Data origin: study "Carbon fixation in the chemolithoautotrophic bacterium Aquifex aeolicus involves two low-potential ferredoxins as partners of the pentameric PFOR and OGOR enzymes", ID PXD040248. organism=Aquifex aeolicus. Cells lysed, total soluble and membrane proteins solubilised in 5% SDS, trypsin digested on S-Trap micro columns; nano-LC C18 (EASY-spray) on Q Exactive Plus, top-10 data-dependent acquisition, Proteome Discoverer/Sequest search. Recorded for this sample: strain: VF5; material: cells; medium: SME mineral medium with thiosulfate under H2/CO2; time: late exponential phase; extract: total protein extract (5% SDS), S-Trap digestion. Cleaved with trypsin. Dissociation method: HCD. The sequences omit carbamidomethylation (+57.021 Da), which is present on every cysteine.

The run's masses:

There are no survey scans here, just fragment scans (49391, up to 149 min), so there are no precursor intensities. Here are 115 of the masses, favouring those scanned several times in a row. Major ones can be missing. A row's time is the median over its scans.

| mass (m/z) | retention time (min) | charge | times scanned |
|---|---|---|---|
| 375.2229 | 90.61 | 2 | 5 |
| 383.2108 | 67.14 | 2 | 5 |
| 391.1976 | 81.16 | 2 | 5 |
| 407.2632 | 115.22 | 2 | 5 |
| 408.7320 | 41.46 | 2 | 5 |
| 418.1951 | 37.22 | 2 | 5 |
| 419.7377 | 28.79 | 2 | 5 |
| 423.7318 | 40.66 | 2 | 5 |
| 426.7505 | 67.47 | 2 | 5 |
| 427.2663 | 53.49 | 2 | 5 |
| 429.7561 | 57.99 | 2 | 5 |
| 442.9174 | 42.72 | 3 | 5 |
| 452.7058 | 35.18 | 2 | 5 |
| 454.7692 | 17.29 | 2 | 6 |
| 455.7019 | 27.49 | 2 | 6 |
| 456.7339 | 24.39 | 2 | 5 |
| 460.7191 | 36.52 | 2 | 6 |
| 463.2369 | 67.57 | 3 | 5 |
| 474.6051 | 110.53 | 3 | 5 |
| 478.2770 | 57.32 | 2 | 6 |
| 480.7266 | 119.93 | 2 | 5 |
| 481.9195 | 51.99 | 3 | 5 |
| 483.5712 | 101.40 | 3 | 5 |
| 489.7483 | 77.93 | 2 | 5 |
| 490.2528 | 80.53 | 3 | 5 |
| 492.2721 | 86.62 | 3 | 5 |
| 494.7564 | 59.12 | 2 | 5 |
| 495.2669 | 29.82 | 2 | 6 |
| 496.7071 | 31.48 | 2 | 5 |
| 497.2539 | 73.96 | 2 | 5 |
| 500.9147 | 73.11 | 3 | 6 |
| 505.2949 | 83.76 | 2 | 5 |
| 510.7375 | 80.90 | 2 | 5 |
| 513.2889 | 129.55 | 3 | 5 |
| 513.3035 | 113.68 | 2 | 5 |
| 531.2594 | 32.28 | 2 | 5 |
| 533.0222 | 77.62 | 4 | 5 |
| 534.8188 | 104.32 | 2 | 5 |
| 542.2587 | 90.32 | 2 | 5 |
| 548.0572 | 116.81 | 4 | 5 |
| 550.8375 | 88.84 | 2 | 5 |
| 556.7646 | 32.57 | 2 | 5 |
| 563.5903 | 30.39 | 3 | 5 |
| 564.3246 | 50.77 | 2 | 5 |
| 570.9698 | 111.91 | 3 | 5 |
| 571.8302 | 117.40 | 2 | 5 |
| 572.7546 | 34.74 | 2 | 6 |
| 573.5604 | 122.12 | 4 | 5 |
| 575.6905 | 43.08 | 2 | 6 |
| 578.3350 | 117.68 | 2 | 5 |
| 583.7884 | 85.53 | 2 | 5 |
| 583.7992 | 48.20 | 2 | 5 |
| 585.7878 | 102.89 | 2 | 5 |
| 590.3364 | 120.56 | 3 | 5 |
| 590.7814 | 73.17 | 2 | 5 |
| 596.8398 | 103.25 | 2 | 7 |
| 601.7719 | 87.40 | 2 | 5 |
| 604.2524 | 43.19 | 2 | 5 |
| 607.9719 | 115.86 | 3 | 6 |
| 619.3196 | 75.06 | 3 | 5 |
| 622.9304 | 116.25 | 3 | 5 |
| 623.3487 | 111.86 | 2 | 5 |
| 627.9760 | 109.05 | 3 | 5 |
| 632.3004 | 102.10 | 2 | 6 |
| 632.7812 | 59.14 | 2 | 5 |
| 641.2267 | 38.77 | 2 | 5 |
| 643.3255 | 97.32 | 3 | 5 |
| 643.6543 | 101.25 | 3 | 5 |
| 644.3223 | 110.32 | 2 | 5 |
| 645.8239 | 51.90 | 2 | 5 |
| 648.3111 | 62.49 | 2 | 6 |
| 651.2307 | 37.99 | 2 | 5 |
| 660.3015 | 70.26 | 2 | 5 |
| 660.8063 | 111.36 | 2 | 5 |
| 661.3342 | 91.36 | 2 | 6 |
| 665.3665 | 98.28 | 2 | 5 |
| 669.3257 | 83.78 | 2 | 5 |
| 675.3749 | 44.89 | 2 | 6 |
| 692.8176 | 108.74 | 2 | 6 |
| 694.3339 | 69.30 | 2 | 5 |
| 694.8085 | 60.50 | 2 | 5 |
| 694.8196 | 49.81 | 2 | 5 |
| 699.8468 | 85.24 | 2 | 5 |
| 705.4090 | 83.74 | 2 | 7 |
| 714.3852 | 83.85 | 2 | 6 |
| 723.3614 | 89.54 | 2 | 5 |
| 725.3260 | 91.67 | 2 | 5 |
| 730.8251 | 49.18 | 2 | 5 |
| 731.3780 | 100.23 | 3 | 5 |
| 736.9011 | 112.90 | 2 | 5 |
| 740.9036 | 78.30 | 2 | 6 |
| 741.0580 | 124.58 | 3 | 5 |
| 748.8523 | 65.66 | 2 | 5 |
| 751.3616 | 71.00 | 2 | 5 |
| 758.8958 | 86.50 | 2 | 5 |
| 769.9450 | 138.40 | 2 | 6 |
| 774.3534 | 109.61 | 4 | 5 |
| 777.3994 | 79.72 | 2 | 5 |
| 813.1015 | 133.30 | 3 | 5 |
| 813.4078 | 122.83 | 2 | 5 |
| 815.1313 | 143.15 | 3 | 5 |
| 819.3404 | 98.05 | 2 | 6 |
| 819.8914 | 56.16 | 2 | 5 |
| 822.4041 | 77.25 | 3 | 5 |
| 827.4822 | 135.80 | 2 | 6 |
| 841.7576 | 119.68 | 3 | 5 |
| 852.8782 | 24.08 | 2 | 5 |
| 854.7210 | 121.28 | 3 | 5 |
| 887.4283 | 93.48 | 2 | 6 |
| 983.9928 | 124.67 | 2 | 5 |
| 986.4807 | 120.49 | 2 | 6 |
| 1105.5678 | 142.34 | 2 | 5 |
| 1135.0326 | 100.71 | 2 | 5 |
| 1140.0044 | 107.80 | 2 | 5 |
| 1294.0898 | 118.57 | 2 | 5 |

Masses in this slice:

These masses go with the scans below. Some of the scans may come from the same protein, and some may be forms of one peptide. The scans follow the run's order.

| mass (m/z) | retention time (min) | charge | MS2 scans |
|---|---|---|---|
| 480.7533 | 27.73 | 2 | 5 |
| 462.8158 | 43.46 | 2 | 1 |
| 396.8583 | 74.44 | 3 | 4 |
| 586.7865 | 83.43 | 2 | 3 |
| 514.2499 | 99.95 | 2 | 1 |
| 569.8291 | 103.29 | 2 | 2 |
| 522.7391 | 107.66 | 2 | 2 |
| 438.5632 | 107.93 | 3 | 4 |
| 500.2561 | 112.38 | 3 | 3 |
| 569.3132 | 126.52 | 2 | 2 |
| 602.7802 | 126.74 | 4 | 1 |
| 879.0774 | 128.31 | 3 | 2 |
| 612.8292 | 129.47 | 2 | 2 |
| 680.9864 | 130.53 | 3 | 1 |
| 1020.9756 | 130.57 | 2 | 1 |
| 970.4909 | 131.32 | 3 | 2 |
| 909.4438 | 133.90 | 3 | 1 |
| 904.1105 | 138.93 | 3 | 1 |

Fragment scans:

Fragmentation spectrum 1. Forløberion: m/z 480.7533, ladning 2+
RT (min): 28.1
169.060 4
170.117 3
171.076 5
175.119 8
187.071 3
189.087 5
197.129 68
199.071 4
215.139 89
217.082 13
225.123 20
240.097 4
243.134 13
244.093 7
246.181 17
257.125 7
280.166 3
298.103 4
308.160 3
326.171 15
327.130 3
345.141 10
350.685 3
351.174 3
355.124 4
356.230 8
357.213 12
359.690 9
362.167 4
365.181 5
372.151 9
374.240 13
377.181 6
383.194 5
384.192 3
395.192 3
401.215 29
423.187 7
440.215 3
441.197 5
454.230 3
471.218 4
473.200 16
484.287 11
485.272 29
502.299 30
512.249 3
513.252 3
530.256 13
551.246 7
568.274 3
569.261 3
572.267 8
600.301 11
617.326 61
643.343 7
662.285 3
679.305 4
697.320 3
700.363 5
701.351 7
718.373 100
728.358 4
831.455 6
Leading candidate: ELTDQQVK (confident, 99%)
Peaks accounted for: 246.181 = y2; 374.240 = y3; 502.299 = y4; 617.326 = y5; 718.373 = y6; 359.690 = y6^2+; 831.455 = y7; 243.134 = b2; 356.230 = y3-H2O; 357.213 = y3-NH3; 484.287 = y4-H2O; 485.272 = y4-NH3; 600.301 = y5-NH3; 700.363 = y6-H2O; 701.351 = y6-NH3; 350.685 = y6-H2O^2+; 351.174 = y6-NH3^2+; 225.123 = b2-H2O; 326.171 = b3-H2O; 441.197 = b4-H2O; 569.261 = b5-H2O; 697.320 = b6-H2O; 215.139 = a2; 189.087 = int TD-CO; 199.071 = int TD-H2O; 217.082 = int TD; 244.093 = int DQ; 257.125 = int QQ; 327.130 = int TDQ-H2O; 345.141 = int TDQ; 372.151 = int DQQ; 471.218 = int DQQV; 473.200 = int TDQQ

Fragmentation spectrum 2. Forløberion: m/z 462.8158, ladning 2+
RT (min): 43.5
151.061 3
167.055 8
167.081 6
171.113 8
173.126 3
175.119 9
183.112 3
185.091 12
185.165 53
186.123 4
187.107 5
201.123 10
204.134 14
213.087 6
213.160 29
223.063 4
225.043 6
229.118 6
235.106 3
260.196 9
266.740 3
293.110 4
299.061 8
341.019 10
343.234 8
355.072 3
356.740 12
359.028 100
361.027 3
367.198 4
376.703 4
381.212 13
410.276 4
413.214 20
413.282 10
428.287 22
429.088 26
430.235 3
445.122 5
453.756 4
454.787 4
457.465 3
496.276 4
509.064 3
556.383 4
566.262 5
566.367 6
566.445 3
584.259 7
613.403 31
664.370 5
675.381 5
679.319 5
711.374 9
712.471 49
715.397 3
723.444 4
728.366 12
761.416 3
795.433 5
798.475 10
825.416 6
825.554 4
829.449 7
Leading candidate: VLVGKPAIK (confident, 99%)
Peaks accounted for: 260.196 = y2; 428.287 = y4; 556.383 = y5; 613.403 = y6; 712.471 = y7; 356.740 = y7^2+; 825.554 = y8; 413.282 = y8^2+; 213.160 = b2; 410.276 = y4-H2O; 185.165 = a2

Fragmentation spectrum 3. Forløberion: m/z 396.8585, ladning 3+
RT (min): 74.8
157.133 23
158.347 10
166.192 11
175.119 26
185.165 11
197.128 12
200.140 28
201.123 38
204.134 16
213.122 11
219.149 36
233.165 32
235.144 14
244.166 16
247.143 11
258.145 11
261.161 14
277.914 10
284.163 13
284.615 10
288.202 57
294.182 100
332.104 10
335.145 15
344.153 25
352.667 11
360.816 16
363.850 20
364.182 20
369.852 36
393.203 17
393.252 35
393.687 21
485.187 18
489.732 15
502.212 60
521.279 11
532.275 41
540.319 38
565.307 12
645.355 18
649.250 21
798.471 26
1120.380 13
Leading candidate: KEEDM[Oxidation]FVFK (confident, 99%)
Peaks accounted for: 294.182 = y2; 393.252 = y3; 197.128 = y3^2+; 540.319 = y4; 258.145 = b2; 502.212 = b4; 649.250 = b5; 485.187 = b4-NH3

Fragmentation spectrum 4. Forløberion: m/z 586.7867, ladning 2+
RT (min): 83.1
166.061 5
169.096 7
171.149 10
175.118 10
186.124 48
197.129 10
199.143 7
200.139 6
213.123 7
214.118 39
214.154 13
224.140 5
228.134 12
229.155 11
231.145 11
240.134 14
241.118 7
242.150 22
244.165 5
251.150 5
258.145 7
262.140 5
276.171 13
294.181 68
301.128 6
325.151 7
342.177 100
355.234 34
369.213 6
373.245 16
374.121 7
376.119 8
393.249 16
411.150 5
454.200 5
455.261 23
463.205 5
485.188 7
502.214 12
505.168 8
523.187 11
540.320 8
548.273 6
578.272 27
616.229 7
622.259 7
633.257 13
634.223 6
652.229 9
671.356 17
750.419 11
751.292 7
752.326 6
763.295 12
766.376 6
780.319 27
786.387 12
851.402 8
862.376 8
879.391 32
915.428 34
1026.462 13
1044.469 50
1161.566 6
Compared with scan 3, the neutral mass is about 15.99 Da lighter. Recurring here: that scan's b2, b4, y2, y3 and y4. Moved by the same mass: that scan's b5 to 633.257.
Leading candidate: KEEDMFVFK (confident, 99%)
Peaks accounted for: 294.181 = y2; 393.249 = y3; 540.320 = y4; 671.356 = y5; 786.387 = y6; 915.428 = y7; 1044.469 = y8; 258.145 = b2; 502.214 = b4; 633.257 = b5; 780.319 = b6; 879.391 = b7; 1026.462 = b8; 276.171 = y2-H2O; 240.134 = b2-H2O; 241.118 = b2-NH3; 485.188 = b4-NH3; 616.229 = b5-NH3; 763.295 = b6-NH3; 752.326 = a6; 851.402 = a7; 578.272 = precursor-NH3^2+; 374.121 = int EED; 376.119 = int EDM; 523.187 = int EDMF

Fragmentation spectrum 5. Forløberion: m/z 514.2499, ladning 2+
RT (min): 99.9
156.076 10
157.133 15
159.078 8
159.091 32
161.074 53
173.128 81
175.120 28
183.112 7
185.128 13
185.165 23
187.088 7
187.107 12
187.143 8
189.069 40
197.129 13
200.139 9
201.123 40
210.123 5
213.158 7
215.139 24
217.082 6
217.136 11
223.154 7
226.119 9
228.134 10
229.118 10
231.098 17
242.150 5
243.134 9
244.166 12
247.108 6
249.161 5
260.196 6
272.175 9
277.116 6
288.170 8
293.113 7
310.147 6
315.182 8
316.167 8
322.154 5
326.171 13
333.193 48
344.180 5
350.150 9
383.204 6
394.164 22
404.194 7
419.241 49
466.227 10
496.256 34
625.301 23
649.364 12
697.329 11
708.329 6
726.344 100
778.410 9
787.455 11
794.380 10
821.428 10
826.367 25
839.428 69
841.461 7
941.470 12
Leading candidate: GMITEYWK (confident, 99%)
Peaks accounted for: 333.193 = y2; 496.256 = y3; 625.301 = y4; 726.344 = y5; 839.428 = y6; 189.069 = b2; 315.182 = y2-H2O; 316.167 = y2-NH3; 708.329 = y5-H2O; 821.428 = y6-H2O; 161.074 = a2; 326.171 = int ITE-H2O; 344.180 = int ITE; 394.164 = int TEY; 159.091 = W immonium

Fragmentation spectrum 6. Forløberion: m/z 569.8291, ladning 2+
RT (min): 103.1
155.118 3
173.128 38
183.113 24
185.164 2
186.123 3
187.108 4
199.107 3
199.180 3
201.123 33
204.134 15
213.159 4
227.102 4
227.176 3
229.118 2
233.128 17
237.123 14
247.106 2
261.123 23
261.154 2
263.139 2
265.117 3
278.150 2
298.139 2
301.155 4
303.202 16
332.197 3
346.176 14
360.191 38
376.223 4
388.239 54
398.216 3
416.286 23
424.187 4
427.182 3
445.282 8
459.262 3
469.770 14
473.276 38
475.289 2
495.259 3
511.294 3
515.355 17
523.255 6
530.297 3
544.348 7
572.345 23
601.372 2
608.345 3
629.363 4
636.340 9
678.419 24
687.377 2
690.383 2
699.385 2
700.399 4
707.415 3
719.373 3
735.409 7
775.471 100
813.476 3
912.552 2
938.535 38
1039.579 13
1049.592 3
Leading candidate: VTYPYVLVGK (confident, 99%)
Peaks accounted for: 204.134 = y2; 303.202 = y3; 416.286 = y4; 515.355 = y5; 678.419 = y6; 775.471 = y7; 388.239 = y7^2+; 938.535 = y8; 469.770 = y8^2+; 1039.579 = y9; 201.123 = b2; 186.123 = y2-H2O; 187.108 = y2-NH3; 511.294 = y9-H2O^2+; 183.113 = b2-H2O; 346.176 = b3-H2O; 173.128 = a2; 185.164 = int VL-CO; 213.159 = int VL; 233.128 = int YP-CO; 237.123 = int TY-CO; 247.106 = int TY-H2O; 261.123 = int YP; 263.139 = int YV; 265.117 = int TY; 360.191 = int PYV; 376.223 = int YVL; 424.187 = int YPY; 473.276 = int PYVL; 475.289 = int YVLV; 523.255 = int YPYV; 572.345 = int PYVLV; 629.363 = int PYVLVG

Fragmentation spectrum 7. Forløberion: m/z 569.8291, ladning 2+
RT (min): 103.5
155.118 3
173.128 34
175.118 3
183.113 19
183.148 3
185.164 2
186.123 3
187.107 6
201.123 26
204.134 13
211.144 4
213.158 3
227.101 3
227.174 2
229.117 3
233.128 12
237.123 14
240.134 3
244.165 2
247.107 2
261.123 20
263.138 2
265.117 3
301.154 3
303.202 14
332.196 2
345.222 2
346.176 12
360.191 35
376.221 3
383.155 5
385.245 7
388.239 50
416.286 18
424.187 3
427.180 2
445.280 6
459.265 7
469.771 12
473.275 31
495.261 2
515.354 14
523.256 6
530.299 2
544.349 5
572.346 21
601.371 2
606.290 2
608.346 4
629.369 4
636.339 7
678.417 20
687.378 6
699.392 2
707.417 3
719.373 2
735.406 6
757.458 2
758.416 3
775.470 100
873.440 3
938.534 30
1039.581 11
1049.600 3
The same precursor as scan 6 and at about the same time. The peaks in common include scan 6's y4, y5, y6, y7, y7^2+, y8, y8^2+ and y9.
Leading candidate: VTYPYVLVGK (confident, 99%)
Peaks accounted for: 204.134 = y2; 303.202 = y3; 416.286 = y4; 515.354 = y5; 678.417 = y6; 775.470 = y7; 388.239 = y7^2+; 938.534 = y8; 469.771 = y8^2+; 1039.581 = y9; 201.123 = b2; 186.123 = y2-H2O; 187.107 = y2-NH3; 183.113 = b2-H2O; 346.176 = b3-H2O; 606.290 = b5-H2O; 173.128 = a2; 185.164 = int VL-CO; 213.158 = int VL; 233.128 = int YP-CO; 237.123 = int TY-CO; 247.107 = int TY-H2O; 261.123 = int YP; 263.138 = int YV; 265.117 = int TY; 360.191 = int PYV; 376.221 = int YVL; 424.187 = int YPY; 473.275 = int PYVL; 523.256 = int YPYV; 572.346 = int PYVLV; 629.369 = int PYVLVG

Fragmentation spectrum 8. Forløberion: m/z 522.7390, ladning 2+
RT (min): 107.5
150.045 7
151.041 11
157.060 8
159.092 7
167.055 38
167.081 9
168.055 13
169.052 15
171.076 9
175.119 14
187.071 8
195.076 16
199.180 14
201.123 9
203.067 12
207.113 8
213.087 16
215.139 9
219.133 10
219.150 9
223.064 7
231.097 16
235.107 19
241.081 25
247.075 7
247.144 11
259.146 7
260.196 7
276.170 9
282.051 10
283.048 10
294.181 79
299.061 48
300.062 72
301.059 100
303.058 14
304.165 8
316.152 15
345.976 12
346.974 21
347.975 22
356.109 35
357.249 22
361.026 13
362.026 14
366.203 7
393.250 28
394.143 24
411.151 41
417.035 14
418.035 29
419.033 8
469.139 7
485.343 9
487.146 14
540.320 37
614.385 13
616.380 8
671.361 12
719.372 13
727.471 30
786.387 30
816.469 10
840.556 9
Against scan 4, the neutral mass is about 128.10 Da lighter. Recurring here: that scan's y2, y3, y4, y5 and y6.
Leading candidate: EEDMFVFK (confident, 99%)
Peaks accounted for: 294.181 = y2; 393.250 = y3; 540.320 = y4; 671.361 = y5; 786.387 = y6; 276.170 = y2-H2O; 241.081 = b2-H2O; 356.109 = b3-H2O; 487.146 = b4-H2O; 231.097 = a2; 394.143 = int DMF

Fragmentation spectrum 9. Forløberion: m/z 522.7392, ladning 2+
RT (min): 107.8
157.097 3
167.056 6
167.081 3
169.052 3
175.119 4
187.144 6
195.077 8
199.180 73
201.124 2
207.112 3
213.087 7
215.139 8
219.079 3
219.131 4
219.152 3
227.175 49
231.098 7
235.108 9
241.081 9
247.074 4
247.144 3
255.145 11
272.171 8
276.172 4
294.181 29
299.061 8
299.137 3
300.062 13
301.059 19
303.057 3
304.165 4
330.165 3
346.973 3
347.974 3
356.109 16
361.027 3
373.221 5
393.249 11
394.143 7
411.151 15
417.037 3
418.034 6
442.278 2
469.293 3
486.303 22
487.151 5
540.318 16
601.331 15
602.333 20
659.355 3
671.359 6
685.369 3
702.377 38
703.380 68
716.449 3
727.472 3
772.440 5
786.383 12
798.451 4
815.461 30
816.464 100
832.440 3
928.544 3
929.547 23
Same precursor as scan 8 and at about the same time. The peaks in common include scan 8's y2, y3, y4, y5 and y6.
Leading candidate: EEDMFVFK (probable, 90%)
Peaks accounted for: 294.181 = y2; 393.249 = y3; 540.318 = y4; 671.359 = y5; 786.383 = y6; 276.172 = y2-H2O; 241.081 = b2-H2O; 356.109 = b3-H2O; 487.151 = b4-H2O; 231.098 = a2
Apparently also in the isolation window: ILITDLTPR, 2+, precursor 521.32. Ions: 175.119 = y1; 227.175 = b2; 272.171 = y2; 373.221 = y3; 486.303 = y4; 601.331 = y5; 702.377 = y6; 815.461 = y7; 928.544 = y8

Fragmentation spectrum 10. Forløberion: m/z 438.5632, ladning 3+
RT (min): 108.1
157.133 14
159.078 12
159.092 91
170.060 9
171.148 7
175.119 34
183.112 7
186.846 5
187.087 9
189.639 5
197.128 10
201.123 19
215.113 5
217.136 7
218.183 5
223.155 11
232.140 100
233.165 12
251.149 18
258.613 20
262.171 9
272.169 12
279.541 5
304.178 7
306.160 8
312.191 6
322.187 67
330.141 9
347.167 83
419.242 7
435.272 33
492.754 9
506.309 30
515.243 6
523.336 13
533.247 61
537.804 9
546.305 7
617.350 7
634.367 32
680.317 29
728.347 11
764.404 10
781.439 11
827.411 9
Leading candidate: AIHIAQFWDGR (confident, 99%)
Peaks accounted for: 175.119 = y1; 232.140 = y2; 347.167 = y3; 533.247 = y4; 680.317 = y5; 322.187 = b3; 435.272 = b4; 506.309 = b5; 634.367 = b6; 781.439 = b7; 215.113 = y2-NH3; 330.141 = y3-NH3; 258.613 = y4-NH3^2+; 304.178 = b3-H2O; 764.404 = b7-NH3; 157.133 = a2; 223.155 = int IH-CO; 251.149 = int IH; 159.092 = W immonium

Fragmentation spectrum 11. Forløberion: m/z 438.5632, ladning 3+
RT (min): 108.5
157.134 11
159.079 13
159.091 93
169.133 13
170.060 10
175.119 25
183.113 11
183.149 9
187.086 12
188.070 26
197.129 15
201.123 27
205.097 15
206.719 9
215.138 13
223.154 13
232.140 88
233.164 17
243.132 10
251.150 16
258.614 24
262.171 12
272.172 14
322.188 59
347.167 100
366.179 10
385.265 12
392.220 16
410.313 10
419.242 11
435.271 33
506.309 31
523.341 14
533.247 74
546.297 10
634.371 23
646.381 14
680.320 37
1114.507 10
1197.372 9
The same precursor as scan 10 and at about the same time. The peaks in common include that scan's b4, b5, b6, y1, y2, y3, y4 and y5.
Leading candidate: AIHIAQFWDGR (confident, 99%)
Peaks accounted for: 175.119 = y1; 232.140 = y2; 347.167 = y3; 533.247 = y4; 680.320 = y5; 322.188 = b3; 435.271 = b4; 506.309 = b5; 634.371 = b6; 258.614 = y4-NH3^2+; 157.134 = a2; 223.154 = int IH-CO; 251.150 = int IH; 159.091 = W immonium

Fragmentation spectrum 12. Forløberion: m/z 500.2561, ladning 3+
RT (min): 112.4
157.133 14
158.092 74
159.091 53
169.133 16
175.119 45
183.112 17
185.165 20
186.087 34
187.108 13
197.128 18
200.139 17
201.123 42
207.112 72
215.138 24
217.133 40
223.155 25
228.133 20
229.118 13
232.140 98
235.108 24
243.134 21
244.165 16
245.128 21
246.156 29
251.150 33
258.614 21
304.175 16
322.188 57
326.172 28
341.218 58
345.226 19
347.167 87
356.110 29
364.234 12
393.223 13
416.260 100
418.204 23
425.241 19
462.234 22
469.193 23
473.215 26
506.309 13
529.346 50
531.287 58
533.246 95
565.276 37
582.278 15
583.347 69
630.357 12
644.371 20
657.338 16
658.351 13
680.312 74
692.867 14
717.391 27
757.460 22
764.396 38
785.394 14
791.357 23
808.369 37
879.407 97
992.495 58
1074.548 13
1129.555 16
Relative to scan 10, this peptide measures about 185.08 Da heavier. Shared peaks include that scan's y1, y2, y3, y4 and y5.
Leading candidate: NAAIHIAQFWDGR (confident, 99%)
Peaks accounted for: 175.119 = y1; 232.140 = y2; 347.167 = y3; 533.246 = y4; 680.312 = y5; 808.369 = y6; 879.407 = y7; 992.495 = y8; 1129.555 = y9; 565.276 = y9^2+; 657.338 = y11^2+; 692.867 = y12^2+; 186.087 = b2; 258.614 = y4-NH3^2+; 791.357 = y6-NH3; 245.128 = b5-H2O^2+; 158.092 = a2; 223.155 = int IH-CO; 251.150 = int IH; 322.188 = int AIH; 364.234 = int IHI; 393.223 = int AAIH; 159.091 = W immonium

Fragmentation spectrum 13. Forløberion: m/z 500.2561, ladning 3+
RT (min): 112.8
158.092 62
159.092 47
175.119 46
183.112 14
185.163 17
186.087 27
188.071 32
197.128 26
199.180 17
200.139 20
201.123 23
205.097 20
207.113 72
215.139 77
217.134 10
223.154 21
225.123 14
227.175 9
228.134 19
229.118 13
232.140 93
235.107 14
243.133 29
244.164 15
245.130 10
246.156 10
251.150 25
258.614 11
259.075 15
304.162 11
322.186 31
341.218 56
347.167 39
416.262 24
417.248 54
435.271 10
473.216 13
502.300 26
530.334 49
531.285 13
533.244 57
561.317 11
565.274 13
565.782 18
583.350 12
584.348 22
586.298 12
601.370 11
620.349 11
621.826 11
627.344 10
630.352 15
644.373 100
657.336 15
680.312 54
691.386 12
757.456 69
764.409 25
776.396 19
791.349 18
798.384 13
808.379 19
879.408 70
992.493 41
The same precursor as scan 12 and at about the same time. The peaks in common include that scan's y3, y4, y5, y6, y7, y8, y9^2+ and y11^2+.
Leading candidate: NAAIHIAQFWDGR (confident, 99%)
Peaks accounted for: 175.119 = y1; 232.140 = y2; 347.167 = y3; 533.244 = y4; 680.312 = y5; 808.379 = y6; 879.408 = y7; 992.493 = y8; 565.274 = y9^2+; 621.826 = y10^2+; 657.336 = y11^2+; 186.087 = b2; 620.349 = b6; 691.386 = b7; 258.614 = y4-NH3^2+; 791.349 = y6-NH3; 245.130 = b5-H2O^2+; 158.092 = a2; 322.186 = int AIH; 435.271 = int AIHI; 159.092 = W immonium

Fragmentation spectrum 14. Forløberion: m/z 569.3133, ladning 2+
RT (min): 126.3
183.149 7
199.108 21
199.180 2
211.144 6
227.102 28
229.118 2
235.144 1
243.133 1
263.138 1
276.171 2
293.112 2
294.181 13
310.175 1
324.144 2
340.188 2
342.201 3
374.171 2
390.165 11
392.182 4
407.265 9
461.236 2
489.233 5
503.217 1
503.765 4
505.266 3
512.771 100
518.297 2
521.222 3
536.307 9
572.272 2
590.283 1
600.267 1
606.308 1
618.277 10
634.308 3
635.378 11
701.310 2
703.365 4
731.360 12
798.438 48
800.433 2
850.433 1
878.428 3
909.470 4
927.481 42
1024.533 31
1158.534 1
Leading candidate: IPEYVELFK (confident, 99%)
Peaks accounted for: 294.181 = y2; 407.265 = y3; 536.307 = y4; 635.378 = y5; 798.438 = y6; 927.481 = y7; 1024.533 = y8; 512.771 = y8^2+; 211.144 = b2; 340.188 = b3; 731.360 = b6; 276.171 = y2-H2O; 518.297 = y4-H2O; 909.470 = y7-H2O; 503.765 = y8-H2O^2+; 183.149 = a2; 703.365 = a6; 199.108 = int PE-CO; 227.102 = int PE; 229.118 = int VE; 235.144 = int YV-CO; 243.133 = int EL; 263.138 = int YV; 293.112 = int EY; 342.201 = int VEL; 374.171 = int EYV-H2O; 390.165 = int PEY; 392.182 = int EYV; 489.233 = int PEYV; 505.266 = int YVEL; 521.222 = int EYVE; 618.277 = int PEYVE

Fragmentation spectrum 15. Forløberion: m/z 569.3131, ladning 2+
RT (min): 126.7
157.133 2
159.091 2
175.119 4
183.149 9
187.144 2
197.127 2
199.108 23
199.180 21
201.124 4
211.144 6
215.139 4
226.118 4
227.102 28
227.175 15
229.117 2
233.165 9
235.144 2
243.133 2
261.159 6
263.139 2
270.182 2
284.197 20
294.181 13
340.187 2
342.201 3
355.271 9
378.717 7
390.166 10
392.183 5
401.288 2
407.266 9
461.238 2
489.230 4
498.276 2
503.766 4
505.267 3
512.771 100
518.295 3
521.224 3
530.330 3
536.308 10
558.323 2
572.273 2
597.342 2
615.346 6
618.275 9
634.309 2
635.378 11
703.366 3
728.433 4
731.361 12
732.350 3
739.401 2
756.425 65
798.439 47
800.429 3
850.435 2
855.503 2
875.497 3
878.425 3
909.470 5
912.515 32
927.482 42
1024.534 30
The same precursor as scan 14 and at about the same time. Shared peaks include that scan's y2, y3, y4, y5, y6, y7, y8 and y8^2+.
Leading candidate: IPEYVELFK (confident, 99%)
Peaks accounted for: 294.181 = y2; 407.266 = y3; 536.308 = y4; 635.378 = y5; 798.439 = y6; 927.482 = y7; 1024.534 = y8; 512.771 = y8^2+; 211.144 = b2; 340.187 = b3; 731.361 = b6; 518.295 = y4-H2O; 909.470 = y7-H2O; 503.766 = y8-H2O^2+; 183.149 = a2; 703.366 = a6; 199.108 = int PE-CO; 201.124 = int VE-CO; 215.139 = int EL-CO; 227.102 = int PE; 229.117 = int VE; 233.165 = int LF-CO; 235.144 = int YV-CO; 243.133 = int EL; 261.159 = int LF; 263.139 = int YV; 342.201 = int VEL; 390.166 = int PEY; 392.183 = int EYV; 505.267 = int YVEL; 521.224 = int EYVE; 618.275 = int PEYVE

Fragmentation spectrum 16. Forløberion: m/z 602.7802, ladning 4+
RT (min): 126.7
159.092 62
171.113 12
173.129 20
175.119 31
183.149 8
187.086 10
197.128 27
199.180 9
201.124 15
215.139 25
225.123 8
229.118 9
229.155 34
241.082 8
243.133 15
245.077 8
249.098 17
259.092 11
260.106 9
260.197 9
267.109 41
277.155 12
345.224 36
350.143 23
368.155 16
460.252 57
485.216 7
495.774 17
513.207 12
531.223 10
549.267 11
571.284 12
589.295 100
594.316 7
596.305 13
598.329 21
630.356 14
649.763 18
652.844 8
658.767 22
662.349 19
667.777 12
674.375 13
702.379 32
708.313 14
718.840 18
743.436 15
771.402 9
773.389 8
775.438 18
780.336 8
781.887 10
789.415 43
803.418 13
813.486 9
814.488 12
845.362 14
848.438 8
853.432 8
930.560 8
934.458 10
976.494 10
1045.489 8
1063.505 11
Leading candidate: EHTYPYFHDGSVWSLEDAVR (confident, 99%)
Peaks accounted for: 175.119 = y1; 345.224 = y3; 460.252 = y4; 589.295 = y5; 702.379 = y6; 789.415 = y7; 267.109 = b2; 368.155 = b3; 531.223 = b4; 667.777 = b11^2+; 571.284 = y5-H2O; 771.402 = y7-H2O; 249.098 = b2-H2O; 350.143 = b3-H2O; 513.207 = b4-H2O; 658.767 = b11-H2O^2+; 171.113 = int AV; 173.129 = int SL-CO; 201.124 = int SL; 215.139 = int LE-CO; 225.123 = int LE-H2O; 243.133 = int LE; 245.077 = int ED; 159.092 = W immonium

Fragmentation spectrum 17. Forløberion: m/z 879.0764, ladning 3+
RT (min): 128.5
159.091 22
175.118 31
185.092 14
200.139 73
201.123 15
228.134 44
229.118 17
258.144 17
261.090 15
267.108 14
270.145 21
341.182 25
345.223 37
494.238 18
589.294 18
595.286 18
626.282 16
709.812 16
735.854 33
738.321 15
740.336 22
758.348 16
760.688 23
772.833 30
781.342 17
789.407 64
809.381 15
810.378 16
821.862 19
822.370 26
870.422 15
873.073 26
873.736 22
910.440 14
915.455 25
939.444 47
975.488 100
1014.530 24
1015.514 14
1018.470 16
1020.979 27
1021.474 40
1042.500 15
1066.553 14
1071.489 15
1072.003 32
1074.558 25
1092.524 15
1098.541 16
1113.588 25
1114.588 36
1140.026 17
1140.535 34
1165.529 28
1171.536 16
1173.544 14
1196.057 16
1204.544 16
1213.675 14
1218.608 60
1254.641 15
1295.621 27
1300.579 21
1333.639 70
Against scan 16, the neutral mass is about 227.12 Da heavier. The peaks in common include scan 16's y1, y3, y5 and y7. Moved by the same mass, divided by the ion's charge: that scan's b3 to 595.286 (b5 here), b4 to 758.348 (b6 here), b11^2+ to 781.342 (b13^2+ here).
Leading candidate: NIEHTYPYFHDGSVWSLEDAVR (confident, 99%)
Peaks accounted for: 175.118 = y1; 345.223 = y3; 589.294 = y5; 789.407 = y7; 975.488 = y8; 1074.558 = y9; 1218.608 = y11; 1333.639 = y12; 735.854 = y13^2+; 809.381 = y14^2+; 939.444 = y16^2+; 1020.979 = y17^2+; 1071.489 = y18^2+; 1140.026 = y19^2+; 1204.544 = y20^2+; 228.134 = b2; 494.238 = b4; 595.286 = b5; 758.348 = b6; 1018.470 = b8; 1165.529 = b9; 781.342 = b13^2+; 1196.057 = y20-NH3^2+; 740.336 = b6-H2O; 772.833 = b13-NH3^2+; 821.862 = b14-H2O^2+; 822.370 = b14-NH3^2+; 200.139 = a2; 873.073 = precursor-H2O^3+; 201.123 = int SL; 267.108 = int EH; 159.091 = W immonium; 1021.474 = y17^2+ 13C; 1140.535 = y19^2+ 13C

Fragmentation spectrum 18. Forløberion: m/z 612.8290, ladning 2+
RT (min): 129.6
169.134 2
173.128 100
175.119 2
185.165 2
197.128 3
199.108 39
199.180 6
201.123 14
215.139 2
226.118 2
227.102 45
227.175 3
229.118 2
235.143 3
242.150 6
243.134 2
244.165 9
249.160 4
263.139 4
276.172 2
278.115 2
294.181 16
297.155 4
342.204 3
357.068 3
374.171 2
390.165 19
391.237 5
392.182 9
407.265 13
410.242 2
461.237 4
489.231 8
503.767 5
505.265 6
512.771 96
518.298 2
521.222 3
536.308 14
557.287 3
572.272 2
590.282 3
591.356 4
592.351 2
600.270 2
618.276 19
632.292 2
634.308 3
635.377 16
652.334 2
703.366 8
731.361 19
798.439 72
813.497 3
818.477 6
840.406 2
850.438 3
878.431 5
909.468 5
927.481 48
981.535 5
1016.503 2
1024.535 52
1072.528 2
Against scan 14, the neutral mass is about 87.03 Da heavier. Recurring here: that scan's y2, y3, y4, y5, y6, y7, y8 and y8^2+.
Leading candidate: SIPEYVELFK (confident, 99%)
Peaks accounted for: 294.181 = y2; 407.265 = y3; 536.308 = y4; 635.377 = y5; 798.439 = y6; 927.481 = y7; 1024.535 = y8; 512.771 = y8^2+; 201.123 = b2; 590.282 = b5; 276.172 = y2-H2O; 518.298 = y4-H2O; 909.468 = y7-H2O; 503.767 = y8-H2O^2+; 572.272 = b5-H2O; 173.128 = a2; 199.108 = int PE-CO; 215.139 = int EL-CO; 227.102 = int PE; 229.118 = int VE; 235.143 = int YV-CO; 243.134 = int EL; 263.139 = int YV; 342.204 = int VEL; 374.171 = int EYV-H2O; 390.165 = int PEY; 392.182 = int EYV; 489.231 = int PEYV; 505.265 = int YVEL; 521.222 = int EYVE; 618.276 = int PEYVE; 731.361 = int PEYVEL

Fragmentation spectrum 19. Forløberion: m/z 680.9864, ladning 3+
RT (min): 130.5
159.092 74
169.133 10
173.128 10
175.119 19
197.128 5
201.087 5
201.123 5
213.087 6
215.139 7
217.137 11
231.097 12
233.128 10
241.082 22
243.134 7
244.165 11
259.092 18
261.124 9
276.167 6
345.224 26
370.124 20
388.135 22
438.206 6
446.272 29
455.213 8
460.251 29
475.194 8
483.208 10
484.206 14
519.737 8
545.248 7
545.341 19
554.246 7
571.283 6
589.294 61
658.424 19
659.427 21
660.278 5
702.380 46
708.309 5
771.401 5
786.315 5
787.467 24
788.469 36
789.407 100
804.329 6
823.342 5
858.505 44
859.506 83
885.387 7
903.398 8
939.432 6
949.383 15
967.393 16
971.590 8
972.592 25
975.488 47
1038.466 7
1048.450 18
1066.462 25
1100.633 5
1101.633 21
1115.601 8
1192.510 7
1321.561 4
Against scan 16, the neutral mass is about 367.15 Da lighter. Shared peaks include scan 16's y1, y3, y4, y5, y6 and y7. Moved by the same mass, divided by the ion's charge: that scan's b11^2+ to 484.206 (b8^2+ here).
Leading candidate: YPYFHDGSVWSLEDAVR (confident, 99%)
Peaks accounted for: 175.119 = y1; 345.224 = y3; 460.251 = y4; 589.294 = y5; 702.380 = y6; 789.407 = y7; 975.488 = y8; 261.124 = b2; 708.309 = b5; 823.342 = b6; 967.393 = b8; 484.206 = b8^2+; 1066.462 = b9; 571.283 = y5-H2O; 771.401 = y7-H2O; 949.383 = b8-H2O; 475.194 = b8-H2O^2+; 1048.450 = b9-H2O; 1321.561 = b11-H2O; 233.128 = a2; 1038.466 = a9; 173.128 = int SL-CO; 201.123 = int SL; 215.139 = int LE-CO; 243.134 = int LE; 545.248 = int PYFH; 660.278 = int PYFHD; 159.092 = W immonium

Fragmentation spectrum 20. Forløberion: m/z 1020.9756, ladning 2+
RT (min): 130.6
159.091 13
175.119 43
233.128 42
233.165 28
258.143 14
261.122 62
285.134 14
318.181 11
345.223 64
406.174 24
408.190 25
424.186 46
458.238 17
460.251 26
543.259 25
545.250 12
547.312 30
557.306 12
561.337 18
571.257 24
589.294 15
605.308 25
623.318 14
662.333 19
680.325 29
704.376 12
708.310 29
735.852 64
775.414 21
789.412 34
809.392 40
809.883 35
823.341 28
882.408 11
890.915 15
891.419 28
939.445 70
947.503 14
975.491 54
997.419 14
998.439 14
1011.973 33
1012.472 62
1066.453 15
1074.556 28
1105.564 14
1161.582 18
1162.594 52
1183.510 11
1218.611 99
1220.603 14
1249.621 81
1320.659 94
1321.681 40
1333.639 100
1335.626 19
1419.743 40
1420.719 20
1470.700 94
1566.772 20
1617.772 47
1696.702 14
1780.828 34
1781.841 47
Same neutral mass as scan 19, at another charge and at about the same time. Recurring here: that scan's b6, b9, y1, y3, y4, y5, y7 and y8.
Leading candidate: YPYFHDGSVWSLEDAVR (confident, 99%)
Peaks accounted for: 175.119 = y1; 345.223 = y3; 460.251 = y4; 589.294 = y5; 789.412 = y7; 975.491 = y8; 1074.556 = y9; 1161.582 = y10; 1218.611 = y11; 1333.639 = y12; 1470.700 = y13; 735.852 = y13^2+; 1617.772 = y14; 809.392 = y14^2+; 1780.828 = y15; 890.915 = y15^2+; 939.445 = y16^2+; 261.122 = b2; 424.186 = b3; 571.257 = b4; 708.310 = b5; 823.341 = b6; 1066.453 = b9; 882.408 = y15-NH3^2+; 406.174 = b3-H2O; 233.128 = a2; 543.259 = a4; 1011.973 = precursor-H2O^2+; 1012.472 = precursor-NH3^2+; 285.134 = int FH; 408.190 = int PYF; 545.250 = int PYFH; 159.091 = W immonium; 891.419 = y15^2+ 13C; 1781.841 = y15 13C

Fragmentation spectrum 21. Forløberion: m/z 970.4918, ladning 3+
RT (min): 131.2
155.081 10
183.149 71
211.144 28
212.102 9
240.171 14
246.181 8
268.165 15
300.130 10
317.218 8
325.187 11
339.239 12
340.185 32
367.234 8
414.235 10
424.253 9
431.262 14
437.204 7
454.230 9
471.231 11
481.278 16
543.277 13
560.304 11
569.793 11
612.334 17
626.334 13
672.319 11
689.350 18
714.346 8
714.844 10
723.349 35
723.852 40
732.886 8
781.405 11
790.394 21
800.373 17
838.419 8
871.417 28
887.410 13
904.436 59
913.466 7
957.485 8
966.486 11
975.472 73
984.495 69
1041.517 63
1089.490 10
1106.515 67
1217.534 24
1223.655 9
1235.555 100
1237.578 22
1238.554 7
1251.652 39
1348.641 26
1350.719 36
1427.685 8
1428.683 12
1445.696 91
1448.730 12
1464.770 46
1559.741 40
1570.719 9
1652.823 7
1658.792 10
Leading candidate: AKDVEEQALGPIVNPIEMANTEENAVK (confident, 99%)
Peaks accounted for: 246.181 = y2; 317.218 = y3; 431.262 = y4; 560.304 = y5; 689.350 = y6; 790.394 = y7; 904.436 = y8; 975.472 = y9; 1106.515 = y10; 1235.555 = y11; 1348.641 = y12; 1445.696 = y13; 723.349 = y13^2+; 1559.741 = y14; 1658.792 = y15; 414.235 = b4; 543.277 = b5; 672.319 = b6; 800.373 = b7; 871.417 = b8; 984.495 = b9; 1041.517 = b10; 569.793 = b11^2+; 1251.652 = b12; 626.334 = b12^2+; 1350.719 = b13; 1464.770 = b14; 732.886 = b14^2+; 781.405 = b15^2+; 887.410 = y8-NH3; 1089.490 = y10-NH3; 1217.534 = y11-H2O; 1427.685 = y13-H2O; 1428.683 = y13-NH3; 714.346 = y13-H2O^2+; 714.844 = y13-NH3^2+; 966.486 = b9-H2O; 1223.655 = a12; 155.081 = int GP; 183.149 = int PI-CO; 211.144 = int PI; 212.102 = int NP; 268.165 = int LGP; 325.187 = int NPI; 340.185 = int PIE; 367.234 = int GPIV; 424.253 = int PIVN; 454.230 = int NPIE; 723.852 = y13^2+ 13C

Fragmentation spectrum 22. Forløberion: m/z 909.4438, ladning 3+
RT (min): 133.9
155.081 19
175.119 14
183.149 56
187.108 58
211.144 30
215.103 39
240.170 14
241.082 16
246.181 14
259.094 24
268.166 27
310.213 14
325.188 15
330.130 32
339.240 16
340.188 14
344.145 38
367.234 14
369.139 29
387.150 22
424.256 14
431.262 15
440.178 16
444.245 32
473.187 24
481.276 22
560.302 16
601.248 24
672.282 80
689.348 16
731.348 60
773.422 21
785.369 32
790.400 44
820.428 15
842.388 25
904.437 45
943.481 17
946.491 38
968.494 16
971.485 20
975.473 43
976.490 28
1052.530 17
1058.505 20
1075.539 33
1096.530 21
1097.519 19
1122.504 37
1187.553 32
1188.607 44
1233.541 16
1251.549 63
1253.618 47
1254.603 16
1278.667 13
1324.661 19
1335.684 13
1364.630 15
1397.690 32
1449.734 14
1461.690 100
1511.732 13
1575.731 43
Against scan 21, the neutral mass is about 183.14 Da lighter. Shared peaks include that scan's y2, y4, y5, y6, y7, y8 and y9.
Leading candidate: DVEEQALGPIVNPIEM[Oxidation]ANTEENAVK (confident, 99%)
Peaks accounted for: 246.181 = y2; 431.262 = y4; 560.302 = y5; 689.348 = y6; 790.400 = y7; 904.437 = y8; 975.473 = y9; 1122.504 = y10; 1251.549 = y11; 1364.630 = y12; 1461.690 = y13; 731.348 = y13^2+; 1575.731 = y14; 971.485 = y18^2+; 215.103 = b2; 344.145 = b3; 473.187 = b4; 601.248 = b5; 672.282 = b6; 785.369 = b7; 842.388 = b8; 1052.530 = b10; 1058.505 = y10-CH4SO; 1187.553 = y11-CH4SO; 1233.541 = y11-H2O; 1397.690 = y13-CH4SO; 1511.732 = y14-CH4SO; 187.108 = a2; 155.081 = int GP; 183.149 = int PI-CO; 211.144 = int PI; 241.082 = int EE-H2O; 259.094 = int EE; 268.166 = int LGP; 310.213 = int PIV; 325.188 = int NPI; 340.188 = int PIE; 367.234 = int GPIV; 369.139 = int EEQ-H2O; 387.150 = int EEQ; 424.256 = int PIVN

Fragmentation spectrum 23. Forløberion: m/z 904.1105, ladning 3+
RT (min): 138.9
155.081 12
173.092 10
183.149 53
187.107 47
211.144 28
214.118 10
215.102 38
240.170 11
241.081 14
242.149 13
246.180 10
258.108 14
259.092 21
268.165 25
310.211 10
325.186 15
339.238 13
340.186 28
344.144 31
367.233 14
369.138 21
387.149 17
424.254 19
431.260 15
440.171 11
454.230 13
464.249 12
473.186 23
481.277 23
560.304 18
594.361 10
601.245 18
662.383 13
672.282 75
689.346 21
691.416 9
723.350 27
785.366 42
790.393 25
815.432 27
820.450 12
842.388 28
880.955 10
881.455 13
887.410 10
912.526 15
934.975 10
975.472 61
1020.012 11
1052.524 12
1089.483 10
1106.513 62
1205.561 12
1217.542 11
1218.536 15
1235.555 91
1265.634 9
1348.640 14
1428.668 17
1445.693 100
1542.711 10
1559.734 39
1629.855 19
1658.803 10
Against scan 22, this peptide measures about 16.00 Da lighter. Shared peaks include scan 22's b8, b10, y2, y4, y5, y6, y7 and y9. Shifted by that mass, divided by the ion's charge: scan 22's y10 to 1106.513, y11 to 1235.555, y12 to 1348.640, y13 to 1445.693, y13^2+ to 723.350.
Leading candidate: DVEEQALGPIVNPIEMANTEENAVK (confident, 99%)
Peaks accounted for: 246.180 = y2; 431.260 = y4; 560.304 = y5; 689.346 = y6; 790.393 = y7; 975.472 = y9; 1106.513 = y10; 1235.555 = y11; 1348.640 = y12; 1445.693 = y13; 723.350 = y13^2+; 1559.734 = y14; 1658.803 = y15; 934.975 = y17^2+; 215.102 = b2; 344.144 = b3; 473.186 = b4; 601.245 = b5; 672.282 = b6; 785.366 = b7; 842.388 = b8; 1052.524 = b10; 1265.634 = b12; 887.410 = y8-NH3; 1089.483 = y10-NH3; 1217.542 = y11-H2O; 1218.536 = y11-NH3; 1428.668 = y13-NH3; 1542.711 = y14-NH3; 187.107 = a2; 155.081 = int GP; 183.149 = int PI-CO; 211.144 = int PI; 214.118 = int VN; 241.081 = int EE-H2O; 242.149 = int ALG; 258.108 = int EQ; 259.092 = int EE; 268.165 = int LGP; 310.211 = int PIV; 325.186 = int NPI; 340.186 = int PIE; 367.233 = int GPIV; 369.138 = int EEQ-H2O; 387.149 = int EEQ; 424.254 = int PIVN; 454.230 = int NPIE

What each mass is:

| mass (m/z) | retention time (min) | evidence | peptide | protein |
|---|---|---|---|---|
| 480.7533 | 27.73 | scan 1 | ELTDQQVK | cpx |
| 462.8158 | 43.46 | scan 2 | VLVGKPAIK | cpx |
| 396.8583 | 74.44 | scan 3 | KEEDM[Oxidation]FVFK | cpx |
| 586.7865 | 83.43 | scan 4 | KEEDMFVFK | cpx |
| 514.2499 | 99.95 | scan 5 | GMITEYWK | cpx |
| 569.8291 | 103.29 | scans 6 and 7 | VTYPYVLVGK | cpx |
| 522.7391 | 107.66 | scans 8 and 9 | EEDMFVFK | cpx |
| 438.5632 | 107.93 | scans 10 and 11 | AIHIAQFWDGR | cpx |
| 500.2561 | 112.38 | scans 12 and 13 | NAAIHIAQFWDGR | cpx |
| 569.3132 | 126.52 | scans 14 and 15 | IPEYVELFK | cpx |
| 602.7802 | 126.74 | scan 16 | EHTYPYFHDGSVWSLEDAVR | cpx |
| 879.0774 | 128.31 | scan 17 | NIEHTYPYFHDGSVWSLEDAVR | cpx |
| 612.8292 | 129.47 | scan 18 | SIPEYVELFK | cpx |
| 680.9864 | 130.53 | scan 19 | YPYFHDGSVWSLEDAVR | cpx |
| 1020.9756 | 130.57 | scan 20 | YPYFHDGSVWSLEDAVR | cpx |
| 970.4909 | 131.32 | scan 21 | AKDVEEQALGPIVNPIEMANTEENAVK | cpx |
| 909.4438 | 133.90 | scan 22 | DVEEQALGPIVNPIEM[Oxidation]ANTEENAVK | cpx |
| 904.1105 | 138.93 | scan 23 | DVEEQALGPIVNPIEMANTEENAVK | cpx |

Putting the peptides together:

- Scans 1, 2, 3, 4, 5, 6, 7, 8, 9, 10, 11, 12, 13, 14, 15, 16, 17, 18, 19, 20, 21, 22 and 23: 15 peptides of Cytochrome c peroxidase (cpx, O66533). These scans cover residues 107-146, 150-159, 236-257, 268-276, 282-303 and 313-320 of its 355 residues.